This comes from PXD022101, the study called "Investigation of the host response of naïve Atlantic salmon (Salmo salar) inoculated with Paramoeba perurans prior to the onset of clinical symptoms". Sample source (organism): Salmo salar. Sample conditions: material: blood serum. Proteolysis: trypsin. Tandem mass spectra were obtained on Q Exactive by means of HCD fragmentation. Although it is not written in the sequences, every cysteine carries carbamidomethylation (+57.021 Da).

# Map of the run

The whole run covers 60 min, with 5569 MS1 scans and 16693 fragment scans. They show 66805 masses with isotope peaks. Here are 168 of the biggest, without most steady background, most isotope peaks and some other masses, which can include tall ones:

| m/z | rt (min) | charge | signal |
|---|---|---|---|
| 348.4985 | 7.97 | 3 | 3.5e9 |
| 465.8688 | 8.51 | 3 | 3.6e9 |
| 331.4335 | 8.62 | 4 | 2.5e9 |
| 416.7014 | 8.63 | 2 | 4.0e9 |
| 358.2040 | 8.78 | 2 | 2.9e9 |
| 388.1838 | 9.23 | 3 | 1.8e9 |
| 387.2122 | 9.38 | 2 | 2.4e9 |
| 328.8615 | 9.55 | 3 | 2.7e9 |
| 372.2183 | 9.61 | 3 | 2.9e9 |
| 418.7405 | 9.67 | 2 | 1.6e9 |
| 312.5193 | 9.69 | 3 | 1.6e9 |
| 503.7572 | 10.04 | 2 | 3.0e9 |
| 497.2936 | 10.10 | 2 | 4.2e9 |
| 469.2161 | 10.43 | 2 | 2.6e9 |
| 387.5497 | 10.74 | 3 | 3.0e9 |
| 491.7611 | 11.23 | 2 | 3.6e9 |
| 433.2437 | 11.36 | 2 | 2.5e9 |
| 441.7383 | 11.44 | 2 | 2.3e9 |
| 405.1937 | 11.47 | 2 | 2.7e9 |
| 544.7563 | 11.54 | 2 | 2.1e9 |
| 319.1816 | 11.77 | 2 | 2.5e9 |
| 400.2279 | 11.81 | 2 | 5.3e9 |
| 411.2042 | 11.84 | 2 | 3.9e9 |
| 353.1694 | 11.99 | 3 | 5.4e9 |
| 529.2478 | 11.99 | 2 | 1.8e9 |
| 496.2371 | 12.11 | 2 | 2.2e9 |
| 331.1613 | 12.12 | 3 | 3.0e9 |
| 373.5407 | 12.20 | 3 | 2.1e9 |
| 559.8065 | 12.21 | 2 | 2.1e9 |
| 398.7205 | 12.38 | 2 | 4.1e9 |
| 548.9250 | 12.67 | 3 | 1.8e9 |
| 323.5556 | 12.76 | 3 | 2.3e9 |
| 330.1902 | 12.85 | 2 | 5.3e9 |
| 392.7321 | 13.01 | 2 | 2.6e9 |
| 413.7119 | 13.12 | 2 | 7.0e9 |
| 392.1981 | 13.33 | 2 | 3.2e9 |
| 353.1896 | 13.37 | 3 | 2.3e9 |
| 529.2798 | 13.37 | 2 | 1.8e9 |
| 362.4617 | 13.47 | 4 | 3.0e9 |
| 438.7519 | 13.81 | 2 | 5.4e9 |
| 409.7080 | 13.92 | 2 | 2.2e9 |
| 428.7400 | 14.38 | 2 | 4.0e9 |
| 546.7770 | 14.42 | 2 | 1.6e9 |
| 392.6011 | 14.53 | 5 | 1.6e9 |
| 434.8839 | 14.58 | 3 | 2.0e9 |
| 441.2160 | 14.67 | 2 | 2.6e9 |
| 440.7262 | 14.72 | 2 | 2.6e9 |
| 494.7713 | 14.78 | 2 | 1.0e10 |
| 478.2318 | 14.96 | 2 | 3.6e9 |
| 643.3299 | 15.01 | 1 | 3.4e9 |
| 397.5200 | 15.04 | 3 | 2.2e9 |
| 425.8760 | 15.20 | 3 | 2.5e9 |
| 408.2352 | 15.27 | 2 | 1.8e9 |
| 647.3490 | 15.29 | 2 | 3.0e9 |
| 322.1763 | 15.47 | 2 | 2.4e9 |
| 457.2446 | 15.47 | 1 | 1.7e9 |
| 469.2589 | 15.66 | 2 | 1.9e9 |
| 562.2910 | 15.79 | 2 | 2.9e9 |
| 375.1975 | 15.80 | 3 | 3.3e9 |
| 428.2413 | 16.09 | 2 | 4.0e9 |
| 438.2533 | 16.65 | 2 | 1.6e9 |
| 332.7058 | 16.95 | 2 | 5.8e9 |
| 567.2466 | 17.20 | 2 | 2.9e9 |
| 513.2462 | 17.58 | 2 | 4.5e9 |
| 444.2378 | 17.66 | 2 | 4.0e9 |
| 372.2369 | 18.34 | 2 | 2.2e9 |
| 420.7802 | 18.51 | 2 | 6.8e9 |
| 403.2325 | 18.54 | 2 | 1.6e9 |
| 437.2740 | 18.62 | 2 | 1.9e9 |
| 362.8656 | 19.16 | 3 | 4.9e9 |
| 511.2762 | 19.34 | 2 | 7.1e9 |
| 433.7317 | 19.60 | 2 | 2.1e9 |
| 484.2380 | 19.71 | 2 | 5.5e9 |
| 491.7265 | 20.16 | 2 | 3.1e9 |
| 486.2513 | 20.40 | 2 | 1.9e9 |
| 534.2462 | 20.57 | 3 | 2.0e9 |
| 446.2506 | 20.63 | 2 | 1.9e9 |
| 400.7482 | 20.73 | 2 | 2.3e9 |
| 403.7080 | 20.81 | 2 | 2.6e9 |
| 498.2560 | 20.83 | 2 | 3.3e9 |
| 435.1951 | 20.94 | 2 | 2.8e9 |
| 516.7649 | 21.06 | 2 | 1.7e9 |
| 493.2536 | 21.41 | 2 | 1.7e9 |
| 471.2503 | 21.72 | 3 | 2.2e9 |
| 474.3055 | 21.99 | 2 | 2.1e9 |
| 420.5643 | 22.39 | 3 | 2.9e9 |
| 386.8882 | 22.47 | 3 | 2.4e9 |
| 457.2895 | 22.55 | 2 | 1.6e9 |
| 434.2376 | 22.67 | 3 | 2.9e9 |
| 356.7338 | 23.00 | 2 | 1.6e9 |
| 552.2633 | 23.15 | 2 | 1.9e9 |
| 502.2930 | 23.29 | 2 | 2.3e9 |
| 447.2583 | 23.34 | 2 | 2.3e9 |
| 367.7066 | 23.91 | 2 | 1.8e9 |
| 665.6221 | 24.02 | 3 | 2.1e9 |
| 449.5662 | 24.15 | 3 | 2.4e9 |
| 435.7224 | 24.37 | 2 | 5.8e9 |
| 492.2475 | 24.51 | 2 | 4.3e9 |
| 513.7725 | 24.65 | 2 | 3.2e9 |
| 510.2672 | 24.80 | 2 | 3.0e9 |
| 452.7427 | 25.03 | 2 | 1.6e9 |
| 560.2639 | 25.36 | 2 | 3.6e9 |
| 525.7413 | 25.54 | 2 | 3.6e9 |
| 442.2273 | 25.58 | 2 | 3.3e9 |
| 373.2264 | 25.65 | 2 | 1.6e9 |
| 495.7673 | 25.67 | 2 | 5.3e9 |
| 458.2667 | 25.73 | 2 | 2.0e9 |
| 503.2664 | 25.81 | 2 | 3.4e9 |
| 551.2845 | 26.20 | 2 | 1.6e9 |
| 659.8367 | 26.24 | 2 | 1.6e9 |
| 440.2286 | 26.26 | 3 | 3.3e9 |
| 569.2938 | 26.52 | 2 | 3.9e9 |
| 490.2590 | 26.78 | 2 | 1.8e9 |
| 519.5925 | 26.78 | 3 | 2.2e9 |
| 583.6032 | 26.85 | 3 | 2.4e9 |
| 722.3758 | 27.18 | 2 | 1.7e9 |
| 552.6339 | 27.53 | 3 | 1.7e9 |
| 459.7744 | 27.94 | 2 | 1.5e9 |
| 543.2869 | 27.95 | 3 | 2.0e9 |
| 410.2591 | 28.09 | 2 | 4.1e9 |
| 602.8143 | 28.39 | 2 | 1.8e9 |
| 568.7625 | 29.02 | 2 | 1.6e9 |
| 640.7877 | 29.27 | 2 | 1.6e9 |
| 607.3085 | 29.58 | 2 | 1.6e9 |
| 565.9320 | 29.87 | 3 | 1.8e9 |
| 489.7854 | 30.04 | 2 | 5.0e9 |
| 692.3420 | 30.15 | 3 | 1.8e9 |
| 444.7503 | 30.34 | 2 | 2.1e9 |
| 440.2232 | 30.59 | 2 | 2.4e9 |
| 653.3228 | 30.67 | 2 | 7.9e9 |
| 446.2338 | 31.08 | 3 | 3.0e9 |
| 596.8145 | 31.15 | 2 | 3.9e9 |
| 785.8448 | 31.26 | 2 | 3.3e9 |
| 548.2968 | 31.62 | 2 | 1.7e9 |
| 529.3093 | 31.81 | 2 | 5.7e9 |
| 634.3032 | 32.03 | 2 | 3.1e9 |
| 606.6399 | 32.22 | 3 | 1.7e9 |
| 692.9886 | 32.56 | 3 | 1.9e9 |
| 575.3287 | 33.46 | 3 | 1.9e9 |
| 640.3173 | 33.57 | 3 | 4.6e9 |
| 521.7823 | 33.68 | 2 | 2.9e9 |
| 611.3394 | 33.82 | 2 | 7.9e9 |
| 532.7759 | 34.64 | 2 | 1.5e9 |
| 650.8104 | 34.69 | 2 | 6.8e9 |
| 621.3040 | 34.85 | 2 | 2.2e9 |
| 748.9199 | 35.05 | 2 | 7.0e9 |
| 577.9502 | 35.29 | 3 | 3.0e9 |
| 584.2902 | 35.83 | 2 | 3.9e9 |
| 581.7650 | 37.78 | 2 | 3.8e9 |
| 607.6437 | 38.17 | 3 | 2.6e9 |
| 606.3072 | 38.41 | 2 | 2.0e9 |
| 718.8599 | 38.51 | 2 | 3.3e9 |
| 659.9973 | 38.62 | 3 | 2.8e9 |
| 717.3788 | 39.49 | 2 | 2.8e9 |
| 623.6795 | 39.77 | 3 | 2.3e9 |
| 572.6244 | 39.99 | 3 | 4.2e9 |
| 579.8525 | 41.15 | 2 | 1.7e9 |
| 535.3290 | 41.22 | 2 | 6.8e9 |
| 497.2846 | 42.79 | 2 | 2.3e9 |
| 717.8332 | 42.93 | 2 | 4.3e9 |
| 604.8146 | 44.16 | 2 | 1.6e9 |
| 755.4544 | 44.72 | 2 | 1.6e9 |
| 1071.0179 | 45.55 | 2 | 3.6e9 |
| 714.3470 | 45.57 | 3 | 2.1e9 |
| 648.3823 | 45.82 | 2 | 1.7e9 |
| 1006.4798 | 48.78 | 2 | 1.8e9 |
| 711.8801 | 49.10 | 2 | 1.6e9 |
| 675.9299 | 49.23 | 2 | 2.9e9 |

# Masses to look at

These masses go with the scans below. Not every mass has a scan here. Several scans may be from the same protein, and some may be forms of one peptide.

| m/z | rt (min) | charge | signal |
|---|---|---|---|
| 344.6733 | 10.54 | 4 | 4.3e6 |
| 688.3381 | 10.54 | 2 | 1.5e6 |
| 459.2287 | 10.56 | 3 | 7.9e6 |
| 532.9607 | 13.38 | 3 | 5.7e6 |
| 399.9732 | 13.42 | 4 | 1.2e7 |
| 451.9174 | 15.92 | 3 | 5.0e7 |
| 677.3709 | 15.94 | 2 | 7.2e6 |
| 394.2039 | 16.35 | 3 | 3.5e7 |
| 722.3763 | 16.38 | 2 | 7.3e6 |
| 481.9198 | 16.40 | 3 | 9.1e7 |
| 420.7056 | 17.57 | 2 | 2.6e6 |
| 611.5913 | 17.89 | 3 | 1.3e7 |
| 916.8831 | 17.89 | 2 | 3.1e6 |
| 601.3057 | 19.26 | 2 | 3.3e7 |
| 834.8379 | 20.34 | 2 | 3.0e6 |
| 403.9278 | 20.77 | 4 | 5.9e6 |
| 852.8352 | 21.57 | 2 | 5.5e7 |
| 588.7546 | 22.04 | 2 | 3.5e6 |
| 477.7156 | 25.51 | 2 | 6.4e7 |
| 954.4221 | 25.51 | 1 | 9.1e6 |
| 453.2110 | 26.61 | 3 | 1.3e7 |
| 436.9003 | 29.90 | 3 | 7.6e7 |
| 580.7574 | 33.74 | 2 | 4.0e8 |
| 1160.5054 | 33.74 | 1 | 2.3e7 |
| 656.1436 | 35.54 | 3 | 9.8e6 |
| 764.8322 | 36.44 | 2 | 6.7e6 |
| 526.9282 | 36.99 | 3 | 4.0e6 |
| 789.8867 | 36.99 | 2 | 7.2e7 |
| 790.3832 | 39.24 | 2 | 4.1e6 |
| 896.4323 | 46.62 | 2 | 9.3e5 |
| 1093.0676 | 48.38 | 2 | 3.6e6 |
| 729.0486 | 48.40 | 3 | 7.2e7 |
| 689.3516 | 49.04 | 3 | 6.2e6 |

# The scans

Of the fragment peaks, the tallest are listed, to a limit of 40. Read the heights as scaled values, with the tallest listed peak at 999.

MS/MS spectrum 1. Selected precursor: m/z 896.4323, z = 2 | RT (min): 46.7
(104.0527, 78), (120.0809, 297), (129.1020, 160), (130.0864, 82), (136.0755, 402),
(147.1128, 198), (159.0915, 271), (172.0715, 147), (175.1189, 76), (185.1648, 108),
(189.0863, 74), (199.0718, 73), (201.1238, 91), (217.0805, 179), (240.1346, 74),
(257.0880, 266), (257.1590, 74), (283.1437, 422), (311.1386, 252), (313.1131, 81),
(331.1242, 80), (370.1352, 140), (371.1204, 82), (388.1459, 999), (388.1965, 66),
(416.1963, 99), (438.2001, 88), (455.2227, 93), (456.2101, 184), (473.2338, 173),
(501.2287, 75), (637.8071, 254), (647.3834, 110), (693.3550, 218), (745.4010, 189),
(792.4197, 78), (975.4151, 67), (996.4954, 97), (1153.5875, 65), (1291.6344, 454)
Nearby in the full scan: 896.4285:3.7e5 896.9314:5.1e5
Fragment ions:
- b4, 388.1459
- y12, 1291.6344
- imm. F, 120.0809
- imm. W, 159.0915
- y12-NH3²⁺, 637.8071
- y7, 693.3550
- y1, 147.1128
- b2, 217.0805
- a5, 473.2338
- y1-H2O, 129.1020
- internal NG, 172.0715
- b4-H2O, 370.1352
- b4-NH3, 371.1204
- y1-NH3, 130.0864
- b3-H2O, 313.1131
- b3, 331.1242
- y8, 792.4197
- b5, 501.2287
- a2, 189.0863
- b2-H2O, 199.0718
First choice: DTNGIPDTWVGGFDAVK (confidence 90%)

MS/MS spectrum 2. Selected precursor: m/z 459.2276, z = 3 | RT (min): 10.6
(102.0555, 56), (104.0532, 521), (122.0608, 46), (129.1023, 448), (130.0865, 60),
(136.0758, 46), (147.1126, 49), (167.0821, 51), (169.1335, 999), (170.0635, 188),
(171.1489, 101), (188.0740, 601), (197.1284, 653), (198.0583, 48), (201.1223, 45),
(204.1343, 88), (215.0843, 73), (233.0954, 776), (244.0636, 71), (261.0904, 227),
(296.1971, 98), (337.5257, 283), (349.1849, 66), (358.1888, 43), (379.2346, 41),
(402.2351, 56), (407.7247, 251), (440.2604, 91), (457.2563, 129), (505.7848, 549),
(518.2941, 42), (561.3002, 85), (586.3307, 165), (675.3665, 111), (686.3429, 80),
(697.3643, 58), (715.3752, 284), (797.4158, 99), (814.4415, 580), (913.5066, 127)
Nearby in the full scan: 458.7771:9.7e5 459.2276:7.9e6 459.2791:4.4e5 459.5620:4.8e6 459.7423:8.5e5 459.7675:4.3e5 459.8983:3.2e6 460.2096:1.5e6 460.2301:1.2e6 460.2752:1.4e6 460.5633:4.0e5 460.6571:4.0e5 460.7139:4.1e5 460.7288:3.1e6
Fragment ions:
- y8, 814.4415
- y1-H2O, 129.1023
- y7, 715.3752
- y8²⁺, 407.7247
- y8-NH3, 797.4158
- y2, 204.1343
- y7-H2O²⁺, 349.1849
- y1-NH3, 130.0865
- y7-H2O, 697.3643
- y4, 402.2351
- imm. E, 102.0555
- y1, 147.1126
- y7²⁺, 358.1888
First choice: KDSSGSVSEPPTGK (confidence 90%)

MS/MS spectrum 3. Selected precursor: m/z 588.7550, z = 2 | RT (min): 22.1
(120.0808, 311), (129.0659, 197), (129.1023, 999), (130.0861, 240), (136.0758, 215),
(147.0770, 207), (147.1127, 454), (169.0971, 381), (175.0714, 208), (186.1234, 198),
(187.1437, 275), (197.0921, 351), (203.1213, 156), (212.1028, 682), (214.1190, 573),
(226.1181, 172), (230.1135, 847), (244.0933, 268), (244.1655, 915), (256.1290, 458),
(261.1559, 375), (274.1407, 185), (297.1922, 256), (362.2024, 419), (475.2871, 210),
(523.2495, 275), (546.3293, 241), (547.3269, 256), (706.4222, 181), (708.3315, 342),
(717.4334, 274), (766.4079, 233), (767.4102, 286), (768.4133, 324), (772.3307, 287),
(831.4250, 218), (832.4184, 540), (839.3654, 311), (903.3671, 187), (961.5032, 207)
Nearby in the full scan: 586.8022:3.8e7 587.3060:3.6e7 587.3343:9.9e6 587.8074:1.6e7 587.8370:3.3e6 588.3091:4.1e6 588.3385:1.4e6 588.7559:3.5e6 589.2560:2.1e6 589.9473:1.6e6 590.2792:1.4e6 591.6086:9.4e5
Fragment ions:
- b3-H2O, 256.1290
- y6-CH4SO, 708.3315
- imm. F, 120.0808
- y6, 772.3307
- b2, 175.0714
- a2, 147.0770
- y7, 903.3671
- b3, 274.1407
First choice: SSVMSEM[Oxidation]FSR (confidence 90%)

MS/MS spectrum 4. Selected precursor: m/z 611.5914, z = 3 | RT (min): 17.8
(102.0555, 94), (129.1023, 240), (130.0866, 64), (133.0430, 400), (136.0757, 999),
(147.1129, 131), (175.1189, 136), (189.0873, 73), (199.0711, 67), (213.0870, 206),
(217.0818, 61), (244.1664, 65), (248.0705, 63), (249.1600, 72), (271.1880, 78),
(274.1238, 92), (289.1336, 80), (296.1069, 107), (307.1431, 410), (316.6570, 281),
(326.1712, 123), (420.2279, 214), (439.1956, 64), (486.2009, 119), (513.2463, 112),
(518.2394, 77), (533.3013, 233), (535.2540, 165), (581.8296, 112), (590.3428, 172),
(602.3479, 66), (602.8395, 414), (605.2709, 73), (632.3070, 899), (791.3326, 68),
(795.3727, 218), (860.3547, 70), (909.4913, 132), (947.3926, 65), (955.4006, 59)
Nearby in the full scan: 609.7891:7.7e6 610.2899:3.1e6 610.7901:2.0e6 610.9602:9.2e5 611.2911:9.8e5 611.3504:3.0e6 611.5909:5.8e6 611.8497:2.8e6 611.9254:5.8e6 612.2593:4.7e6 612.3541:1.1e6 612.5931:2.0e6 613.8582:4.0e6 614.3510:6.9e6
Fragment ions:
- imm. Y, 136.0757
- y5, 632.3070
- y2, 307.1431
- imm. C(cam), 133.0430
- y5²⁺, 316.6570
- y1-H2O, 129.1023
- y6, 795.3727
- y3, 420.2279
- internal PD, 213.0870
- y4, 535.2540
- y1, 147.1129
- internal PDL, 326.1712
- internal PDLC, 486.2009
- imm. E, 102.0555
- internal LC, 274.1238
- b2, 289.1336
- b4, 518.2394
- b5, 605.2709
- internal TS, 189.0873
- b8-H2O, 860.3547
- b7, 791.3326
- internal SE-H2O, 199.0711
- y1-NH3, 130.0866
- internal SC, 248.0705
- internal SE, 217.0818
- y7, 955.4006
First choice: KCQTSEGSCYPDLCK (confidence 99%)

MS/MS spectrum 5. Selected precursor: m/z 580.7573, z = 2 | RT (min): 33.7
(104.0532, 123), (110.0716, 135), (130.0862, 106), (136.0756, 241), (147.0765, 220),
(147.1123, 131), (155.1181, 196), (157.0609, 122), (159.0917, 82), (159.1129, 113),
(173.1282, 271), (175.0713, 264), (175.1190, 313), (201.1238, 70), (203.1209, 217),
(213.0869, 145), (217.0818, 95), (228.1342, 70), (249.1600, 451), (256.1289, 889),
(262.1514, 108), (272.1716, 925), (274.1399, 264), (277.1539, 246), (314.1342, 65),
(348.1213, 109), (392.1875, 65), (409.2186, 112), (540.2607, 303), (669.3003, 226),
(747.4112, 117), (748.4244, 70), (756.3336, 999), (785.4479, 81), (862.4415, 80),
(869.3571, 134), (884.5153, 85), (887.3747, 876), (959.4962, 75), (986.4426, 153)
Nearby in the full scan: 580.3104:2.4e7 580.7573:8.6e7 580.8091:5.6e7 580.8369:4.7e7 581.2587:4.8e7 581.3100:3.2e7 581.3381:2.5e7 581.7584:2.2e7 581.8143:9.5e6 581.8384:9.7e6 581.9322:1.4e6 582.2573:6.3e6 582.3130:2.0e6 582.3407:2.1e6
Against scan 3, the neutral mass is about 16.00 Da lighter. Recurring here: that scan's b2 and b3. Shifted by that mass: that scan's y6 to 756.3336, y7 to 887.3747.
Fragment ions:
- y6, 756.3336
- b3-H2O, 256.1289
- y7, 887.3747
- y1, 175.1190
- y4, 540.2607
- b2, 175.0713
- b3, 274.1399
- y5, 669.3003
- a2, 147.0765
- y8, 986.4426
- y7-H2O, 869.3571
- imm. M, 104.0532
- b2-H2O, 157.0609
- y3, 409.2186
- internal MSE, 348.1213
- y2, 262.1514
- internal SE, 217.0818
First choice: SSVMSEMFSR (confidence 99%)

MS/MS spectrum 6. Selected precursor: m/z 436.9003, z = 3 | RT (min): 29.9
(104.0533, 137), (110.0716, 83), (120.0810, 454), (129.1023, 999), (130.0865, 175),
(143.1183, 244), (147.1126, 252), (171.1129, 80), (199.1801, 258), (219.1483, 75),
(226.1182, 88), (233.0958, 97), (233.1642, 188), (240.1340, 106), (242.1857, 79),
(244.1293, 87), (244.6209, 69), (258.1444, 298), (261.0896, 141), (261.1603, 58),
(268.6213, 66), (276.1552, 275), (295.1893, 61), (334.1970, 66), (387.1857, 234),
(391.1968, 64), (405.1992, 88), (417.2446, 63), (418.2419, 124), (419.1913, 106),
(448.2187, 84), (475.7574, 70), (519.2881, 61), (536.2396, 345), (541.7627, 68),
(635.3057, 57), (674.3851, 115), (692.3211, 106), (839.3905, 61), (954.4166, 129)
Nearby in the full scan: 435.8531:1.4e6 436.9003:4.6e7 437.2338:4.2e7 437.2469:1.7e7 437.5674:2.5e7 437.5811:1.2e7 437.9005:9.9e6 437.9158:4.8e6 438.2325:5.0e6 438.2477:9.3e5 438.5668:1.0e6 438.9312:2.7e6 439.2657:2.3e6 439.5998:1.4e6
Fragment ions:
- y1-H2O, 129.1023
- imm. F, 120.0810
- y4, 536.2396
- y2-H2O, 258.1444
- y2, 276.1552
- a2, 199.1801
- y1, 147.1126
- y3-H2O, 387.1857
- y1-NH3, 130.0865
- internal ME, 261.0896
- imm. M, 104.0533
- y8, 954.4166
- b6, 674.3851
- internal DFGV, 419.1913
- y6, 692.3211
- internal ME-CO, 233.0958
- y3, 405.1992
- internal KD, 244.1293
- internal KDFG, 448.2187
- internal LK, 242.1857
- y9²⁺, 541.7627
- y4²⁺, 268.6213
- internal KDF, 391.1968
- y7, 839.3905
- y5, 635.3057
First choice: LLKDFGVMEEK (confidence 99%)

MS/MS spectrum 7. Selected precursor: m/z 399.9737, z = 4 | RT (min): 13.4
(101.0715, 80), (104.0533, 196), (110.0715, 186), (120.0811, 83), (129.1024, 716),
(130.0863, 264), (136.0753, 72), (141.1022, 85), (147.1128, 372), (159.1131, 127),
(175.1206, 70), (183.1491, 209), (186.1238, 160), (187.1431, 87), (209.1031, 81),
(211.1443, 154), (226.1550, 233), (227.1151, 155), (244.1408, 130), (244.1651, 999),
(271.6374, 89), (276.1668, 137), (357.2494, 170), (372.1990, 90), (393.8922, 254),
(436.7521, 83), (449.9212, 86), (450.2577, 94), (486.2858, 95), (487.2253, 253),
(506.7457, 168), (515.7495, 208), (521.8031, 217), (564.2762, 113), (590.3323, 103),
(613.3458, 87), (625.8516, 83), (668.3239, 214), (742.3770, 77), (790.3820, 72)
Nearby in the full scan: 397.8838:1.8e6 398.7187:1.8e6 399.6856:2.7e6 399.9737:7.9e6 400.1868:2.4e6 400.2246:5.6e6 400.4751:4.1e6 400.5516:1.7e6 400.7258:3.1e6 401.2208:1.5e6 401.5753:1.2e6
Fragment ions:
- y2, 244.1651
- y1-H2O, 129.1024
- y1, 147.1128
- y1-NH3, 130.0863
- b4, 487.2253
- y2-H2O, 226.1550
- internal PI-CO, 183.1491
- b9²⁺, 515.7495
- y3, 357.2494
- b9-H2O²⁺, 506.7457
- internal GK, 186.1238
- b2-NH3, 227.1151
- internal PI, 211.1443
- b2, 244.1408
- b10²⁺, 564.2762
- b3, 372.1990
- y11²⁺, 613.3458
- imm. Q, 101.0715
First choice: SRQDTQGKEPIIPK (confidence 99%)

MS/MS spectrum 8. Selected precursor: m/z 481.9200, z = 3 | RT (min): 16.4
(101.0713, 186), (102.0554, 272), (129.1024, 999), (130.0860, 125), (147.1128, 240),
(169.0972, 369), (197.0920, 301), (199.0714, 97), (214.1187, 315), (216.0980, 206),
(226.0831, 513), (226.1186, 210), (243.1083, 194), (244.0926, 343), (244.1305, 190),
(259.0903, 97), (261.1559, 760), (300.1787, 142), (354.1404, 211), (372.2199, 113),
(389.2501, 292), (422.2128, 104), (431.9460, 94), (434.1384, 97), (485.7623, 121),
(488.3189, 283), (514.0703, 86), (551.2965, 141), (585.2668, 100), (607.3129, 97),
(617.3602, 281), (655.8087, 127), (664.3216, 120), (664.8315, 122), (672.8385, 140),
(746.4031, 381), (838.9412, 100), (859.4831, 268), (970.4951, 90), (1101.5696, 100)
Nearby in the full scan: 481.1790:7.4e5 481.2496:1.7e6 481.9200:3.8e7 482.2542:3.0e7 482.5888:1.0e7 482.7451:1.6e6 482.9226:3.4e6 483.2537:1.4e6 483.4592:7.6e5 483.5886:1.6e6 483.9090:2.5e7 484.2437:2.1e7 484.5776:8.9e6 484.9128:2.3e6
Fragment ions:
- y1-H2O, 129.1024
- y2, 261.1559
- internal NE-H2O, 226.0831
- y6, 746.4031
- internal NE, 244.0926
- b2, 214.1187
- b2-NH3, 197.0920
- y3, 389.2501
- y4, 488.3189
- y5, 617.3602
- imm. E, 102.0554
- y7, 859.4831
- y1, 147.1128
- internal NE-CO, 216.0980
- internal NQ, 243.1083
- y2-NH3, 244.1305
- imm. Q, 101.0713
- y5-H2O²⁺, 300.1787
- y9²⁺, 551.2965
- y11²⁺, 672.8385
- y1-NH3, 130.0860
- y8-NH3²⁺, 485.7623
- y11-NH3²⁺, 664.3216
- y3-NH3, 372.2199
- b5, 585.2668
- y10-NH3²⁺, 607.3129
- internal EE, 259.0903
First choice: VNENQLEEVKNK (confidence 99%)

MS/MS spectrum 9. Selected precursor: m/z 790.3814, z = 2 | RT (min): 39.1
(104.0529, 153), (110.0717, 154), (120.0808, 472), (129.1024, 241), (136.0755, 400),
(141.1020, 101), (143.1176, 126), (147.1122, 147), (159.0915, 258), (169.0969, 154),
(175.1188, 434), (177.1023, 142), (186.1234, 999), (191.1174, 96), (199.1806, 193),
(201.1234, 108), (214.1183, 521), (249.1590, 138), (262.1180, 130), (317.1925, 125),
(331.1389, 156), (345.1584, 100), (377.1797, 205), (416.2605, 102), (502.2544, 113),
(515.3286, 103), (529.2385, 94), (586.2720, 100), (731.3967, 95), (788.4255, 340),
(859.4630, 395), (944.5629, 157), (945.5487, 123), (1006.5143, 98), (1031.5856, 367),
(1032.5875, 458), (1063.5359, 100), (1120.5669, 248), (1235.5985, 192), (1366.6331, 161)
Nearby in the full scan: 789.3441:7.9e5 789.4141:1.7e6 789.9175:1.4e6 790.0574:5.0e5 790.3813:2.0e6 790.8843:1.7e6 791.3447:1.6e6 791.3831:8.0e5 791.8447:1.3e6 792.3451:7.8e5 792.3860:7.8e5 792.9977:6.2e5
Fragment ions:
- a2, 186.1234
- b2, 214.1183
- imm. F, 120.0808
- y1, 175.1188
- y9, 859.4630
- y8, 788.4255
- y12, 1120.5669
- y3, 377.1797
- y13, 1235.5985
- y14, 1366.6331
- imm. M, 104.0529
- internal GGF, 262.1180
- internal IS, 201.1234
- b3, 345.1584
- y11, 1063.5359
- y10, 1006.5143
- y7, 731.3967
First choice: NVMN[Deamidated]GGFAGGALISDR (confidence 99%)

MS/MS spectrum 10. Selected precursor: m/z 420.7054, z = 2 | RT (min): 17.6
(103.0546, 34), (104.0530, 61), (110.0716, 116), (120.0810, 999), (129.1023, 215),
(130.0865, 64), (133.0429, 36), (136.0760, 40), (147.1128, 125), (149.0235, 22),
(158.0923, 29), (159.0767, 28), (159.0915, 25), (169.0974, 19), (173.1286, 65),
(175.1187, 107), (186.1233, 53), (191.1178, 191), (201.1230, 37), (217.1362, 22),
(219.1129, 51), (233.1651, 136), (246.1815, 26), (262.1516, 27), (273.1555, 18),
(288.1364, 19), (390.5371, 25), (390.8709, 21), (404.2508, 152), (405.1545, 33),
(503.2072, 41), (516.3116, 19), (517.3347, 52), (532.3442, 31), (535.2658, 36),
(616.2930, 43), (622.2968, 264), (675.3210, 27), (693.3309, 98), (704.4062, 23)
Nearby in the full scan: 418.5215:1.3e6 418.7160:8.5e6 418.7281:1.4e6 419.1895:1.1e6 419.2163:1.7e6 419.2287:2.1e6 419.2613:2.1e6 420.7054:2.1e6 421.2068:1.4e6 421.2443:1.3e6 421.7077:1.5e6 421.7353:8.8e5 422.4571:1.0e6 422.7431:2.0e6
Fragment ions:
- imm. F, 120.0810
- y5, 622.2968
- a2, 191.1178
- y1, 175.1187
- y6, 693.3309
- internal SL-CO, 173.1286
- b2, 219.1129
- internal SL, 201.1230
- y4, 535.2658
- imm. C(cam), 133.0429
- y3-NH3, 405.1545
- y1-NH3, 158.0923
- internal AS, 159.0767
- y2, 262.1516
- y6-H2O, 675.3210
- b3-H2O, 288.1364
First choice: FASLCSR (confidence 98%)

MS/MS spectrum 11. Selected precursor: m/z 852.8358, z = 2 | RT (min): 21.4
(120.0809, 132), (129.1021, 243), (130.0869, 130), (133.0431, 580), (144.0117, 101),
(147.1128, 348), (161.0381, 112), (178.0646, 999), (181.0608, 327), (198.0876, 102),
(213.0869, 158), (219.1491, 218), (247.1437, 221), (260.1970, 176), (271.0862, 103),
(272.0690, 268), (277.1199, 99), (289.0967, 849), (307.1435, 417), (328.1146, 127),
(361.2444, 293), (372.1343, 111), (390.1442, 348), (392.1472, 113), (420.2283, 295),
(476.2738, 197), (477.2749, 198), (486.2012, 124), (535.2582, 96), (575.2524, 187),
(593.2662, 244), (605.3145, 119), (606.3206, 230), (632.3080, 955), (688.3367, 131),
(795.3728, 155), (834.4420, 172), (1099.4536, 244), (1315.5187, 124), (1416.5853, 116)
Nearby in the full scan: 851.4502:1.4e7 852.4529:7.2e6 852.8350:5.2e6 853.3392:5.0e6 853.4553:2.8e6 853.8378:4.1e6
Against scan 4, this peptide measures about 128.10 Da lighter. The peaks in common include scan 4's y1, y2, y3, y4, y5 and y6. Shifted by that mass: scan 4's b4 to 390.1442 (b3 here).
Fragment ions:
- y5, 632.3080
- b2, 289.0967
- a1, 133.0431
- y2, 307.1435
- y1, 147.1128
- b3, 390.1442
- y3, 420.2283
- b2-NH3, 272.0690
- y9, 1099.4536
- y1-H2O, 129.1021
- internal PD, 213.0869
- y6, 795.3728
- y1-NH3, 130.0869
- internal PDLC, 486.2012
- y11, 1315.5187
- y12, 1416.5853
- b3-H2O, 372.1343
- b2-H2O, 271.0862
- y4, 535.2582
First choice: CQTSEGSCYPDLCK (confidence 99%)

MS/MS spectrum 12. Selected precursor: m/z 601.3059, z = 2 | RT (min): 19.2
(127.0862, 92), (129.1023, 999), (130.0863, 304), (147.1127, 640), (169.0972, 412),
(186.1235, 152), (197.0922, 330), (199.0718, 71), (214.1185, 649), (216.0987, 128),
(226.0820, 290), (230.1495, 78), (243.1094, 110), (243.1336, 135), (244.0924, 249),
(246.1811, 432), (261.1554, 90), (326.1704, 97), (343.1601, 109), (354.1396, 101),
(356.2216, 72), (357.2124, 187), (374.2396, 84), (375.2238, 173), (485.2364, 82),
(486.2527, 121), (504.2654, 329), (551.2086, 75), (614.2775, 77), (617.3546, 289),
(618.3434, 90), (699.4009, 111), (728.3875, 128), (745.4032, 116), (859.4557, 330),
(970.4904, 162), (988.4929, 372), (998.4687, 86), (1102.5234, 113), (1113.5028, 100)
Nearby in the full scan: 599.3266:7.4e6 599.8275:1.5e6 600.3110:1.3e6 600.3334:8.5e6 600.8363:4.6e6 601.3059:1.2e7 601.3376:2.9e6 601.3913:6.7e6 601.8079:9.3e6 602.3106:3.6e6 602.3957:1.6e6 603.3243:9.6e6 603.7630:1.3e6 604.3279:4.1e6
Against scan 8, this peptide measures about 242.14 Da lighter. The peaks in common include that scan's b2 and y1. Shifted by that mass: that scan's y4 to 246.1811 (y2 here), y5 to 375.2238 (y3 here), y6 to 504.2654 (y4 here), y7 to 617.3546 (y5 here).
Fragment ions:
- y1-H2O, 129.1023
- b2, 214.1185
- y1, 147.1127
- y2, 246.1811
- y8, 988.4929
- y7, 859.4557
- b2-NH3, 197.0922
- y4, 504.2654
- y1-NH3, 130.0863
- internal NE-H2O, 226.0820
- y5, 617.3546
- internal NE, 244.0924
- y3-H2O, 357.2124
- y3, 375.2238
- y8-H2O, 970.4904
- a2, 186.1235
- internal LE, 243.1336
- internal NE-CO, 216.0987
- y6-NH3, 728.3875
- y4-H2O, 486.2527
- y6, 745.4032
- internal NQ, 243.1094
- b3, 343.1601
- internal ENQL, 485.2364
First choice: VNENQLEEVK (confidence 99%)

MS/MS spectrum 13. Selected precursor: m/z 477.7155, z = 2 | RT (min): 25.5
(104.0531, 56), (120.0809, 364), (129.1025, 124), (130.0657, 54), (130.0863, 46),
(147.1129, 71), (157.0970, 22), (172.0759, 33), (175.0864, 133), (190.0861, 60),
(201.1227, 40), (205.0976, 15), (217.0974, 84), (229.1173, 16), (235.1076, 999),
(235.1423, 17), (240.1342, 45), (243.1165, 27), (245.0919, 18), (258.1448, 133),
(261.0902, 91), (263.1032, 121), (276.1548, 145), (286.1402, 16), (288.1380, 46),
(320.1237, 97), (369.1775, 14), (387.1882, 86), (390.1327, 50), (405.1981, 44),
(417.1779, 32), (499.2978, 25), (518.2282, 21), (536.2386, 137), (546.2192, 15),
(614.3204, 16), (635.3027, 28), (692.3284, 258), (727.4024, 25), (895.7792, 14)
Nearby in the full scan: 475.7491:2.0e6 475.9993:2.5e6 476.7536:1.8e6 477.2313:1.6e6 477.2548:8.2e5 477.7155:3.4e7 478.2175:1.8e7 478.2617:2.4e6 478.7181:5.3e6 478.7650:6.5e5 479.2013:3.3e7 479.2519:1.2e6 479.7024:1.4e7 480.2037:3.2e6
Against scan 6, this peptide measures about 354.26 Da lighter. The peaks in common include that scan's y1, y2, y3, y4, y5 and y6. Shifted by that mass: that scan's b6 to 320.1237 (b3 here).
Fragment ions:
- a2, 235.1076
- imm. F, 120.0809
- y6, 692.3284
- y2, 276.1548
- y4, 536.2386
- y2-H2O, 258.1448
- y1-H2O, 129.1025
- b2, 263.1032
- b3, 320.1237
- internal ME, 261.0902
- y3-H2O, 387.1882
- y1, 147.1129
- imm. M, 104.0531
- internal MEE, 390.1327
- y1-NH3, 130.0863
- internal GVM, 288.1380
- y3, 405.1981
- internal GVME, 417.1779
- y5, 635.3027
- internal GV, 157.0970
- y4-H2O, 518.2282
- b2-H2O, 245.0919
- internal FG, 205.0976
First choice: DFGVMEEK (confidence 99%)

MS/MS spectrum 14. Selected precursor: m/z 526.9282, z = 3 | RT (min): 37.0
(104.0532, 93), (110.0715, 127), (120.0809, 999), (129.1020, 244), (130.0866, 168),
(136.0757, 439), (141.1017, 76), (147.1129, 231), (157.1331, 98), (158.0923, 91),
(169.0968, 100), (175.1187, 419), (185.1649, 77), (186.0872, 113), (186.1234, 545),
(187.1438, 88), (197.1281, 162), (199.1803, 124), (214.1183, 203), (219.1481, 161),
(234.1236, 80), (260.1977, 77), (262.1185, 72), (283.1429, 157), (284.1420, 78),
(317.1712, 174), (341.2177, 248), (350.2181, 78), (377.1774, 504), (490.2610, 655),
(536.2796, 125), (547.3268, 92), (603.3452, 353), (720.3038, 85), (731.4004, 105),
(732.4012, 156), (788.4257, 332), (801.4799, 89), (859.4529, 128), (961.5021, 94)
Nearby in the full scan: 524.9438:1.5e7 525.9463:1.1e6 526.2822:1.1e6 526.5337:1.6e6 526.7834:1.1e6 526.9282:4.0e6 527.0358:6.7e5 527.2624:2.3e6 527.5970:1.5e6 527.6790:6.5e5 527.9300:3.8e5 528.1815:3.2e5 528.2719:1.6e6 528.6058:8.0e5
Relative to scan 9, the neutral mass is about 0.99 Da lighter. The peaks in common include scan 9's b2, y1, y3, y7 and y8.
Fragment ions:
- imm. F, 120.0809
- y4, 490.2610
- a2, 186.1234
- y3, 377.1774
- y1, 175.1187
- y5, 603.3452
- y8, 788.4257
- b2, 214.1183
- internal AGG, 186.0872
- y7, 731.4004
- imm. M, 104.0532
- y1-NH3, 158.0923
- internal GGF, 262.1185
First choice: NVMNGGFAGGALISDR (confidence 99%)

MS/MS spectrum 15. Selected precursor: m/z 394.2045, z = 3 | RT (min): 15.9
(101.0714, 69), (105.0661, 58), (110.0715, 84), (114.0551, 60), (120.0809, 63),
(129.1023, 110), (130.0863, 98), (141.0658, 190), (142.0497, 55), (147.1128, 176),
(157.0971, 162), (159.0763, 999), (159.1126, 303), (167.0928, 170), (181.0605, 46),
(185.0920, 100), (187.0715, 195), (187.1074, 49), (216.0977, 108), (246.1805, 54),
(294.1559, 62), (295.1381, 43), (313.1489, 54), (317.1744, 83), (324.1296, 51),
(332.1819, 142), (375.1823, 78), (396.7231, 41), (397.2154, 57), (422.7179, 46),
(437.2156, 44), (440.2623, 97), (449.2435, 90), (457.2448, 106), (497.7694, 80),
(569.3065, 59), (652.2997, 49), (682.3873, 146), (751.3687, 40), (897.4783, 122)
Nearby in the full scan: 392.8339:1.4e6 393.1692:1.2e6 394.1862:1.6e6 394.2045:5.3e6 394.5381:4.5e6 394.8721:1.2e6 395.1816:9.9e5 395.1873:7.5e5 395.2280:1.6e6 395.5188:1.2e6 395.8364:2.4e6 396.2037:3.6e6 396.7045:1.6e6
Fragment ions: none made
First choice: no confident match

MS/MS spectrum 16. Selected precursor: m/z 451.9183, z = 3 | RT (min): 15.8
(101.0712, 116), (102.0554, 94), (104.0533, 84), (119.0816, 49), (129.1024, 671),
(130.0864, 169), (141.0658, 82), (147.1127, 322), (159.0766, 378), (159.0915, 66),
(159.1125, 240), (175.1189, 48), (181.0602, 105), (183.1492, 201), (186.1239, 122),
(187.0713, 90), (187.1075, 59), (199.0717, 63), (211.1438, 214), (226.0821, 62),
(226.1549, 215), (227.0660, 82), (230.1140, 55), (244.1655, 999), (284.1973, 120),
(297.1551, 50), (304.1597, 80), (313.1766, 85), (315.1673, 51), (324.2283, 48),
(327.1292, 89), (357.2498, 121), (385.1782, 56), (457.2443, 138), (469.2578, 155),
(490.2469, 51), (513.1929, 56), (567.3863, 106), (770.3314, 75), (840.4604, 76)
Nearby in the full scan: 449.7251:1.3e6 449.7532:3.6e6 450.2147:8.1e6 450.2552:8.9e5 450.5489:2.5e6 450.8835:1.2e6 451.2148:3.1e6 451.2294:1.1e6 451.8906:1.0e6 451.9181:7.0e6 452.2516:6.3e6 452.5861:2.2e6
Relative to scan 7, the neutral mass is about 243.13 Da lighter. Recurring here: that scan's y1, y2 and y3.
Fragment ions:
- y2, 244.1655
- y1-H2O, 129.1024
- y1, 147.1127
- y2-H2O, 226.1549
- internal PI, 211.1438
- internal PI-CO, 183.1492
- y1-NH3, 130.0864
- internal GK, 186.1239
- y3, 357.2498
- y5²⁺, 284.1973
- a1, 101.0712
- y5, 567.3863
- imm. E, 102.0554
- b3-H2O, 327.1292
- b2-NH3, 227.0660
- b7-NH3, 770.3314
- b2-H2O, 226.0821
- b5-NH3, 513.1929
- b7-H2O²⁺, 385.1782
- internal TQ, 230.1140
- internal GKE, 315.1673
- b9-H2O²⁺, 490.2469
- internal GKE-H2O, 297.1551
- internal PII, 324.2283
First choice: QDTQGKEPIIPK (confidence 90%)

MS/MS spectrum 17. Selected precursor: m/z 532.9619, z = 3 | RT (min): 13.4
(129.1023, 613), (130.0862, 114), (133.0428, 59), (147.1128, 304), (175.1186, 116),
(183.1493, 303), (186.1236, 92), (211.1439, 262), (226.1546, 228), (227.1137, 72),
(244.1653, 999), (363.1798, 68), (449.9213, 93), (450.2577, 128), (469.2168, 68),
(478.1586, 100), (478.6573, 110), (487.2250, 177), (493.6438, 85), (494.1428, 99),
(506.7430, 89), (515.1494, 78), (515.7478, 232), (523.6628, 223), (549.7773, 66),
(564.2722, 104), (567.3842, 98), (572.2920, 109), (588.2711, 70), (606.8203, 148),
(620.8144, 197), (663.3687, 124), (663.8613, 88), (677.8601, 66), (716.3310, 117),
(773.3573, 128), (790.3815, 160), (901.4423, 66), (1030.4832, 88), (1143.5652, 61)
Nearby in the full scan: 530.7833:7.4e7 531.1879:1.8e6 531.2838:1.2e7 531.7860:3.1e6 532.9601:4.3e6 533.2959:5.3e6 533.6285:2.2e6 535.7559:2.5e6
Same neutral mass as scan 7, at another charge and at about the same time. The peaks in common include scan 7's b4, b9²⁺, b10²⁺, y1 and y2.
Fragment ions:
- y2, 244.1653
- y1-H2O, 129.1023
- y1, 147.1128
- internal PI-CO, 183.1493
- internal PI, 211.1439
- b9²⁺, 515.7478
- y2-H2O, 226.1546
- b11²⁺, 620.8144
- b4, 487.2250
- b7, 773.3573
- b6, 716.3310
- y1-NH3, 130.0862
- b10²⁺, 564.2722
- y5, 567.3842
- internal GK, 186.1236
- b9-H2O²⁺, 506.7430
- b9, 1030.4832
- b2-NH3, 227.1137
- b5, 588.2711
- b4-H2O, 469.2168
- b8, 901.4423
First choice: SRQDTQGKEPIIPK (confidence 99%)

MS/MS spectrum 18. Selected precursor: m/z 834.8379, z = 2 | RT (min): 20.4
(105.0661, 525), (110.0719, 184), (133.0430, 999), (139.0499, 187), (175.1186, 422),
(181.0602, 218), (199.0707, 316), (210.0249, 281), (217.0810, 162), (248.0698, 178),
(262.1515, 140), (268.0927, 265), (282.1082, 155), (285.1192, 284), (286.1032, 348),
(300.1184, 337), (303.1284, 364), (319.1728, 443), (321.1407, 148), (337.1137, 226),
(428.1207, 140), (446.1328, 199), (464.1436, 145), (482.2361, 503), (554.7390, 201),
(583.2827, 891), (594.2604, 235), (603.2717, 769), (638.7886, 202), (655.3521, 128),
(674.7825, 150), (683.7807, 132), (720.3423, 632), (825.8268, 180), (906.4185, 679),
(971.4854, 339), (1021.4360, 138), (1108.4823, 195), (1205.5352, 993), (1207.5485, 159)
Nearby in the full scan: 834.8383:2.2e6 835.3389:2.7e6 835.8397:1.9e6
Fragment ions:
- imm. C(cam), 133.0430
- y10, 1205.5352
- y5, 583.2827
- y10²⁺, 603.2717
- y7, 906.4185
- y6, 720.3423
- y4, 482.2361
- y3, 319.1728
- y1, 175.1186
- b3-H2O, 286.1032
- internal PSD, 300.1184
- b2-H2O, 199.0707
- y10-H2O²⁺, 594.2604
- y9²⁺, 554.7390
- b4-H2O, 446.1328
- y9, 1108.4823
- imm. H, 110.0719
- precursor-H2O²⁺, 825.8268
- internal SC, 248.0698
- b2, 217.0810
- internal PSD-H2O, 282.1082
- b4, 464.1436
- y2, 262.1515
- y8, 1021.4360
First choice: ESSCPSDWHTYGSR (confidence 99%)

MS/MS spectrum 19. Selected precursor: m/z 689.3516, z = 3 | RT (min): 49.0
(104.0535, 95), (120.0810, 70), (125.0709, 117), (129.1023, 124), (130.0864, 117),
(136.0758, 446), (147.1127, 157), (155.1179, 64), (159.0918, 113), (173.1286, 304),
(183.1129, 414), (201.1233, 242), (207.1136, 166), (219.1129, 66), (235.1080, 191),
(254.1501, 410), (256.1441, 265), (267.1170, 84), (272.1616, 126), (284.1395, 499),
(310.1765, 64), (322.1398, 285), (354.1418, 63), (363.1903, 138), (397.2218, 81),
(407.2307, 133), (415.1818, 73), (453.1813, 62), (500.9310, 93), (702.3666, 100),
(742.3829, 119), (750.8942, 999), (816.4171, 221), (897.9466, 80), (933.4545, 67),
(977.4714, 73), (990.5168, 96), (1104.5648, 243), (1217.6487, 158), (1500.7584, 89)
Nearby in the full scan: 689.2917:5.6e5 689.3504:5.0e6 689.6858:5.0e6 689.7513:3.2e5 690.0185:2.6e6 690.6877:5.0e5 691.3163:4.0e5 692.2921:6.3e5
Fragment ions:
- y13²⁺, 750.8942
- internal PW, 284.1395
- imm. Y, 136.0758
- b2-H2O, 183.1129
- b3-H2O, 254.1501
- a2, 173.1286
- internal SAY, 322.1398
- internal PW-CO, 256.1441
- y10, 1104.5648
- b2, 201.1233
- y14²⁺, 816.4171
- internal AY, 235.1080
- internal AY-CO, 207.1136
- y11, 1217.6487
- y1, 147.1127
- y3, 363.1903
- b3, 272.1616
- y1-H2O, 129.1023
- y13-NH3²⁺, 742.3829
- y1-NH3, 130.0864
- imm. W, 159.0918
- y12²⁺, 702.3666
- y9, 990.5168
- imm. M, 104.0535
- internal PWI, 397.2218
- y15²⁺, 897.9466
- internal MPW, 415.1818
- internal SAYM, 453.1813
First choice: LSAYMPWINSVLRGDSEK (confidence 99%)

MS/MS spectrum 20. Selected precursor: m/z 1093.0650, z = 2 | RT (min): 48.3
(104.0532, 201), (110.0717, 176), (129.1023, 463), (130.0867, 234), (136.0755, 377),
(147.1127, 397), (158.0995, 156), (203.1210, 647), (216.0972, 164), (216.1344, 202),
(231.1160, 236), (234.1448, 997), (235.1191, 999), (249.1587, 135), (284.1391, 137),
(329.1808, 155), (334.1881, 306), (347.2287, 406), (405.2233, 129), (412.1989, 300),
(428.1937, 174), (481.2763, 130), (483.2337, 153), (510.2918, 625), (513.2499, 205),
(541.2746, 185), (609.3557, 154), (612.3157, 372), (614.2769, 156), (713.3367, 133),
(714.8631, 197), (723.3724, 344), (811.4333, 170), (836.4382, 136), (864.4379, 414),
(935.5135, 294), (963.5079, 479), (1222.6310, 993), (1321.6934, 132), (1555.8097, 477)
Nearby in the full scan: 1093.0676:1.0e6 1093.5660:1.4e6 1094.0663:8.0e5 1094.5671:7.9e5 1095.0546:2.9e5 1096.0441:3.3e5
Fragment ions:
- internal PH, 235.1191
- y2, 234.1448
- y10, 1222.6310
- a2, 203.1210
- y4, 510.2918
- b10, 963.5079
- y13, 1555.8097
- y1-H2O, 129.1023
- b9, 864.4379
- y3, 347.2287
- y1, 147.1127
- imm. Y, 136.0755
- b7-H2O, 612.3157
- b14²⁺, 723.3724
- internal PHV, 334.1881
- internal PWQ, 412.1989
- a10, 935.5135
- b2, 231.1160
- y1-NH3, 130.0867
- y2-H2O, 216.1344
- imm. M, 104.0532
- b14-NH3²⁺, 714.8631
- b6-H2O, 541.2746
- imm. H, 110.0717
- b5-H2O, 428.1937
- y7, 811.4333
- internal GGT, 216.0972
- internal PWQAM, 614.2769
- internal GGTL, 329.1808
- y5, 609.3557
- internal PWQA, 483.2337
- internal PW, 284.1391
- a9, 836.4382
- y11, 1321.6934
- internal APHV, 405.2233
First choice: MVGGTLAPHVPWQAMVYLSK (confidence 99%)

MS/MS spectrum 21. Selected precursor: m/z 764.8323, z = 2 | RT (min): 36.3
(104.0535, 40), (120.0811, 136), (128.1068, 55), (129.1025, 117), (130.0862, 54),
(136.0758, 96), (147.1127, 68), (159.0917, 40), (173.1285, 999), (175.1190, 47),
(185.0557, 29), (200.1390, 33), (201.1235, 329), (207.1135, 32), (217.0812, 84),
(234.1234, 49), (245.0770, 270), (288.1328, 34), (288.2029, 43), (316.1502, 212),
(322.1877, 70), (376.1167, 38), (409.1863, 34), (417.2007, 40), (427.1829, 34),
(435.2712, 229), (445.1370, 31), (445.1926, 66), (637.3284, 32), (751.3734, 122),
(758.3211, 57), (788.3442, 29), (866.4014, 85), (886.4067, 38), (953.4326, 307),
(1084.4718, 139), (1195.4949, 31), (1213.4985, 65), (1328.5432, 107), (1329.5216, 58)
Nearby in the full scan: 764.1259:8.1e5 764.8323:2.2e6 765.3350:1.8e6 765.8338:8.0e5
Fragment ions:
- a2, 173.1285
- b2, 201.1235
- y8, 953.4326
- internal DE, 245.0770
- y3, 435.2712
- b3, 316.1502
- y9, 1084.4718
- imm. F, 120.0811
- y6, 751.3734
- y11, 1328.5432
- y7, 866.4014
- internal DE-CO, 217.0812
- y2, 322.1877
- b4, 445.1926
- a4, 417.2007
- imm. M, 104.0535
- internal DEM, 376.1167
- b4-H2O, 427.1829
- y5, 637.3284
- y10-H2O, 1195.4949
First choice: SIDEMSDNSDLRF (confidence 99%)

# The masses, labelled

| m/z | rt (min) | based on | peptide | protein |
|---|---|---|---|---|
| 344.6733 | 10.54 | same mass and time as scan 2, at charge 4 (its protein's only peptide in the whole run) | KDSSGSVSEPPTGK | [histone H3]-lysine(4) N-methyltransferase (A0A1S3LY15) (rests on one peptide) |
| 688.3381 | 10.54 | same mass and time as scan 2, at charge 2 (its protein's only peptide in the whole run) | KDSSGSVSEPPTGK | [histone H3]-lysine(4) N-methyltransferase (A0A1S3LY15) (rests on one peptide) |
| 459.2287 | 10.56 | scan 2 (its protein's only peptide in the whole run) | KDSSGSVSEPPTGK | [histone H3]-lysine(4) N-methyltransferase (A0A1S3LY15) (rests on one peptide) |
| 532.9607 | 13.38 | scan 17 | SRQDTQGKEPIIPK | Haptoglobin-like (A0A1S3R0A6) |
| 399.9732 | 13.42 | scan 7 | SRQDTQGKEPIIPK | Haptoglobin-like (A0A1S3R0A6) |
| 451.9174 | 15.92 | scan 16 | QDTQGKEPIIPK | Haptoglobin-like (A0A1S3R0A6) |
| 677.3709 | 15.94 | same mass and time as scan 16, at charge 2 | QDTQGKEPIIPK | Haptoglobin-like (A0A1S3R0A6) |
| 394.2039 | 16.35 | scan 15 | not assigned | - |
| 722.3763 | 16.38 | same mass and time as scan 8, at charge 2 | VNENQLEEVKNK | Complement C1q subcomponent subunit B (A0A1S3QRS8) |
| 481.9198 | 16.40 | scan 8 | VNENQLEEVKNK | Complement C1q subcomponent subunit B (A0A1S3QRS8) |
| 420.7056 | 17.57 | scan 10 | FASLCSR | a variant or close relative of Ladderlectin (A0ABM3EDF1) |
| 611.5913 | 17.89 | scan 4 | KCQTSEGSCYPDLCK | Complement C1q subcomponent subunit B (A0A1S3QRS8) |
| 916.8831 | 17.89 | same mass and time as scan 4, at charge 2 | KCQTSEGSCYPDLCK | Complement C1q subcomponent subunit B (A0A1S3QRS8) |
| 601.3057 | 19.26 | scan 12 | VNENQLEEVK | Complement C1q subcomponent subunit B (A0A1S3QRS8) |
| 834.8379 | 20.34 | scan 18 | ESSCPSDWHTYGSR | Ladderlectin (A0ABM3EDF1) |
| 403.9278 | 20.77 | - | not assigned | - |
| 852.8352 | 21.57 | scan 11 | CQTSEGSCYPDLCK | Complement C1q subcomponent subunit B (A0A1S3QRS8) |
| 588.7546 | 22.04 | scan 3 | SSVMSEM[Oxidation]FSR | Haptoglobin-like (A0A1S3R0A6) |
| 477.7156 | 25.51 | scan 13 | DFGVMEEK | Complement C1q subcomponent subunit B (A0A1S3QRS8) |
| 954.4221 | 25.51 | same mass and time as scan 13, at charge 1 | DFGVMEEK | Complement C1q subcomponent subunit B (A0A1S3QRS8) |
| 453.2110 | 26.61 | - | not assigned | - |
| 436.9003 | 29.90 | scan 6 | LLKDFGVMEEK | Complement C1q subcomponent subunit B (A0A1S3QRS8) |
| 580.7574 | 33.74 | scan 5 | SSVMSEMFSR | Haptoglobin-like (A0A1S3R0A6) |
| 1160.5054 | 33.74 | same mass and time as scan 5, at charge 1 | SSVMSEMFSR | Haptoglobin-like (A0A1S3R0A6) |
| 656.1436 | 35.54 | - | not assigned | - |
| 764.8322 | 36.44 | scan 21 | SIDEMSDNSDLRF | Haptoglobin-like (A0A1S3R0A6) |
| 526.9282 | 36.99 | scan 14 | NVMNGGFAGGALISDR | Haptoglobin-like (A0A1S3R0A6) |
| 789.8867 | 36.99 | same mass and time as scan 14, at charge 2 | NVMNGGFAGGALISDR | Haptoglobin-like (A0A1S3R0A6) |
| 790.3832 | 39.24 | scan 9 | NVMN[Deamidated]GGFAGGALISDR | Haptoglobin-like (A0A1S3R0A6) |
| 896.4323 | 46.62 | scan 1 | DTNGIPDTWVGGFDAVK | a variant or close relative of Ladderlectin (A0ABM3EDF1) |
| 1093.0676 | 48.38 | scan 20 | MVGGTLAPHVPWQAMVYLSK | Haptoglobin-like (A0A1S3R0A6) |
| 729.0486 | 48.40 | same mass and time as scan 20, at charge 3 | MVGGTLAPHVPWQAMVYLSK | Haptoglobin-like (A0A1S3R0A6) |
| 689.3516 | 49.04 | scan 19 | LSAYMPWINSVLRGDSEK | Haptoglobin-like (A0A1S3R0A6) |

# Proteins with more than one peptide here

- Scans 1, 10 and 18: 3 peptides of Ladderlectin (LOC106590962, A0ABM3EDF1) or of its close relatives.
- Scans 3, 5, 7, 9, 14, 16, 17, 19, 20 and 21: 7 peptides of Haptoglobin-like (LOC106598822, A0A1S3R0A6). These scans cover residues 31-43, 46-81, 95-108, 282-299 and 305-314 of its 316 residues.
- Scans 4, 6, 8, 11, 12 and 13: 6 peptides of Complement C1q subcomponent subunit B (LOC106597563, A0A1S3QRS8). These scans cover residues 35-60 and 77-88 of its 224 residues.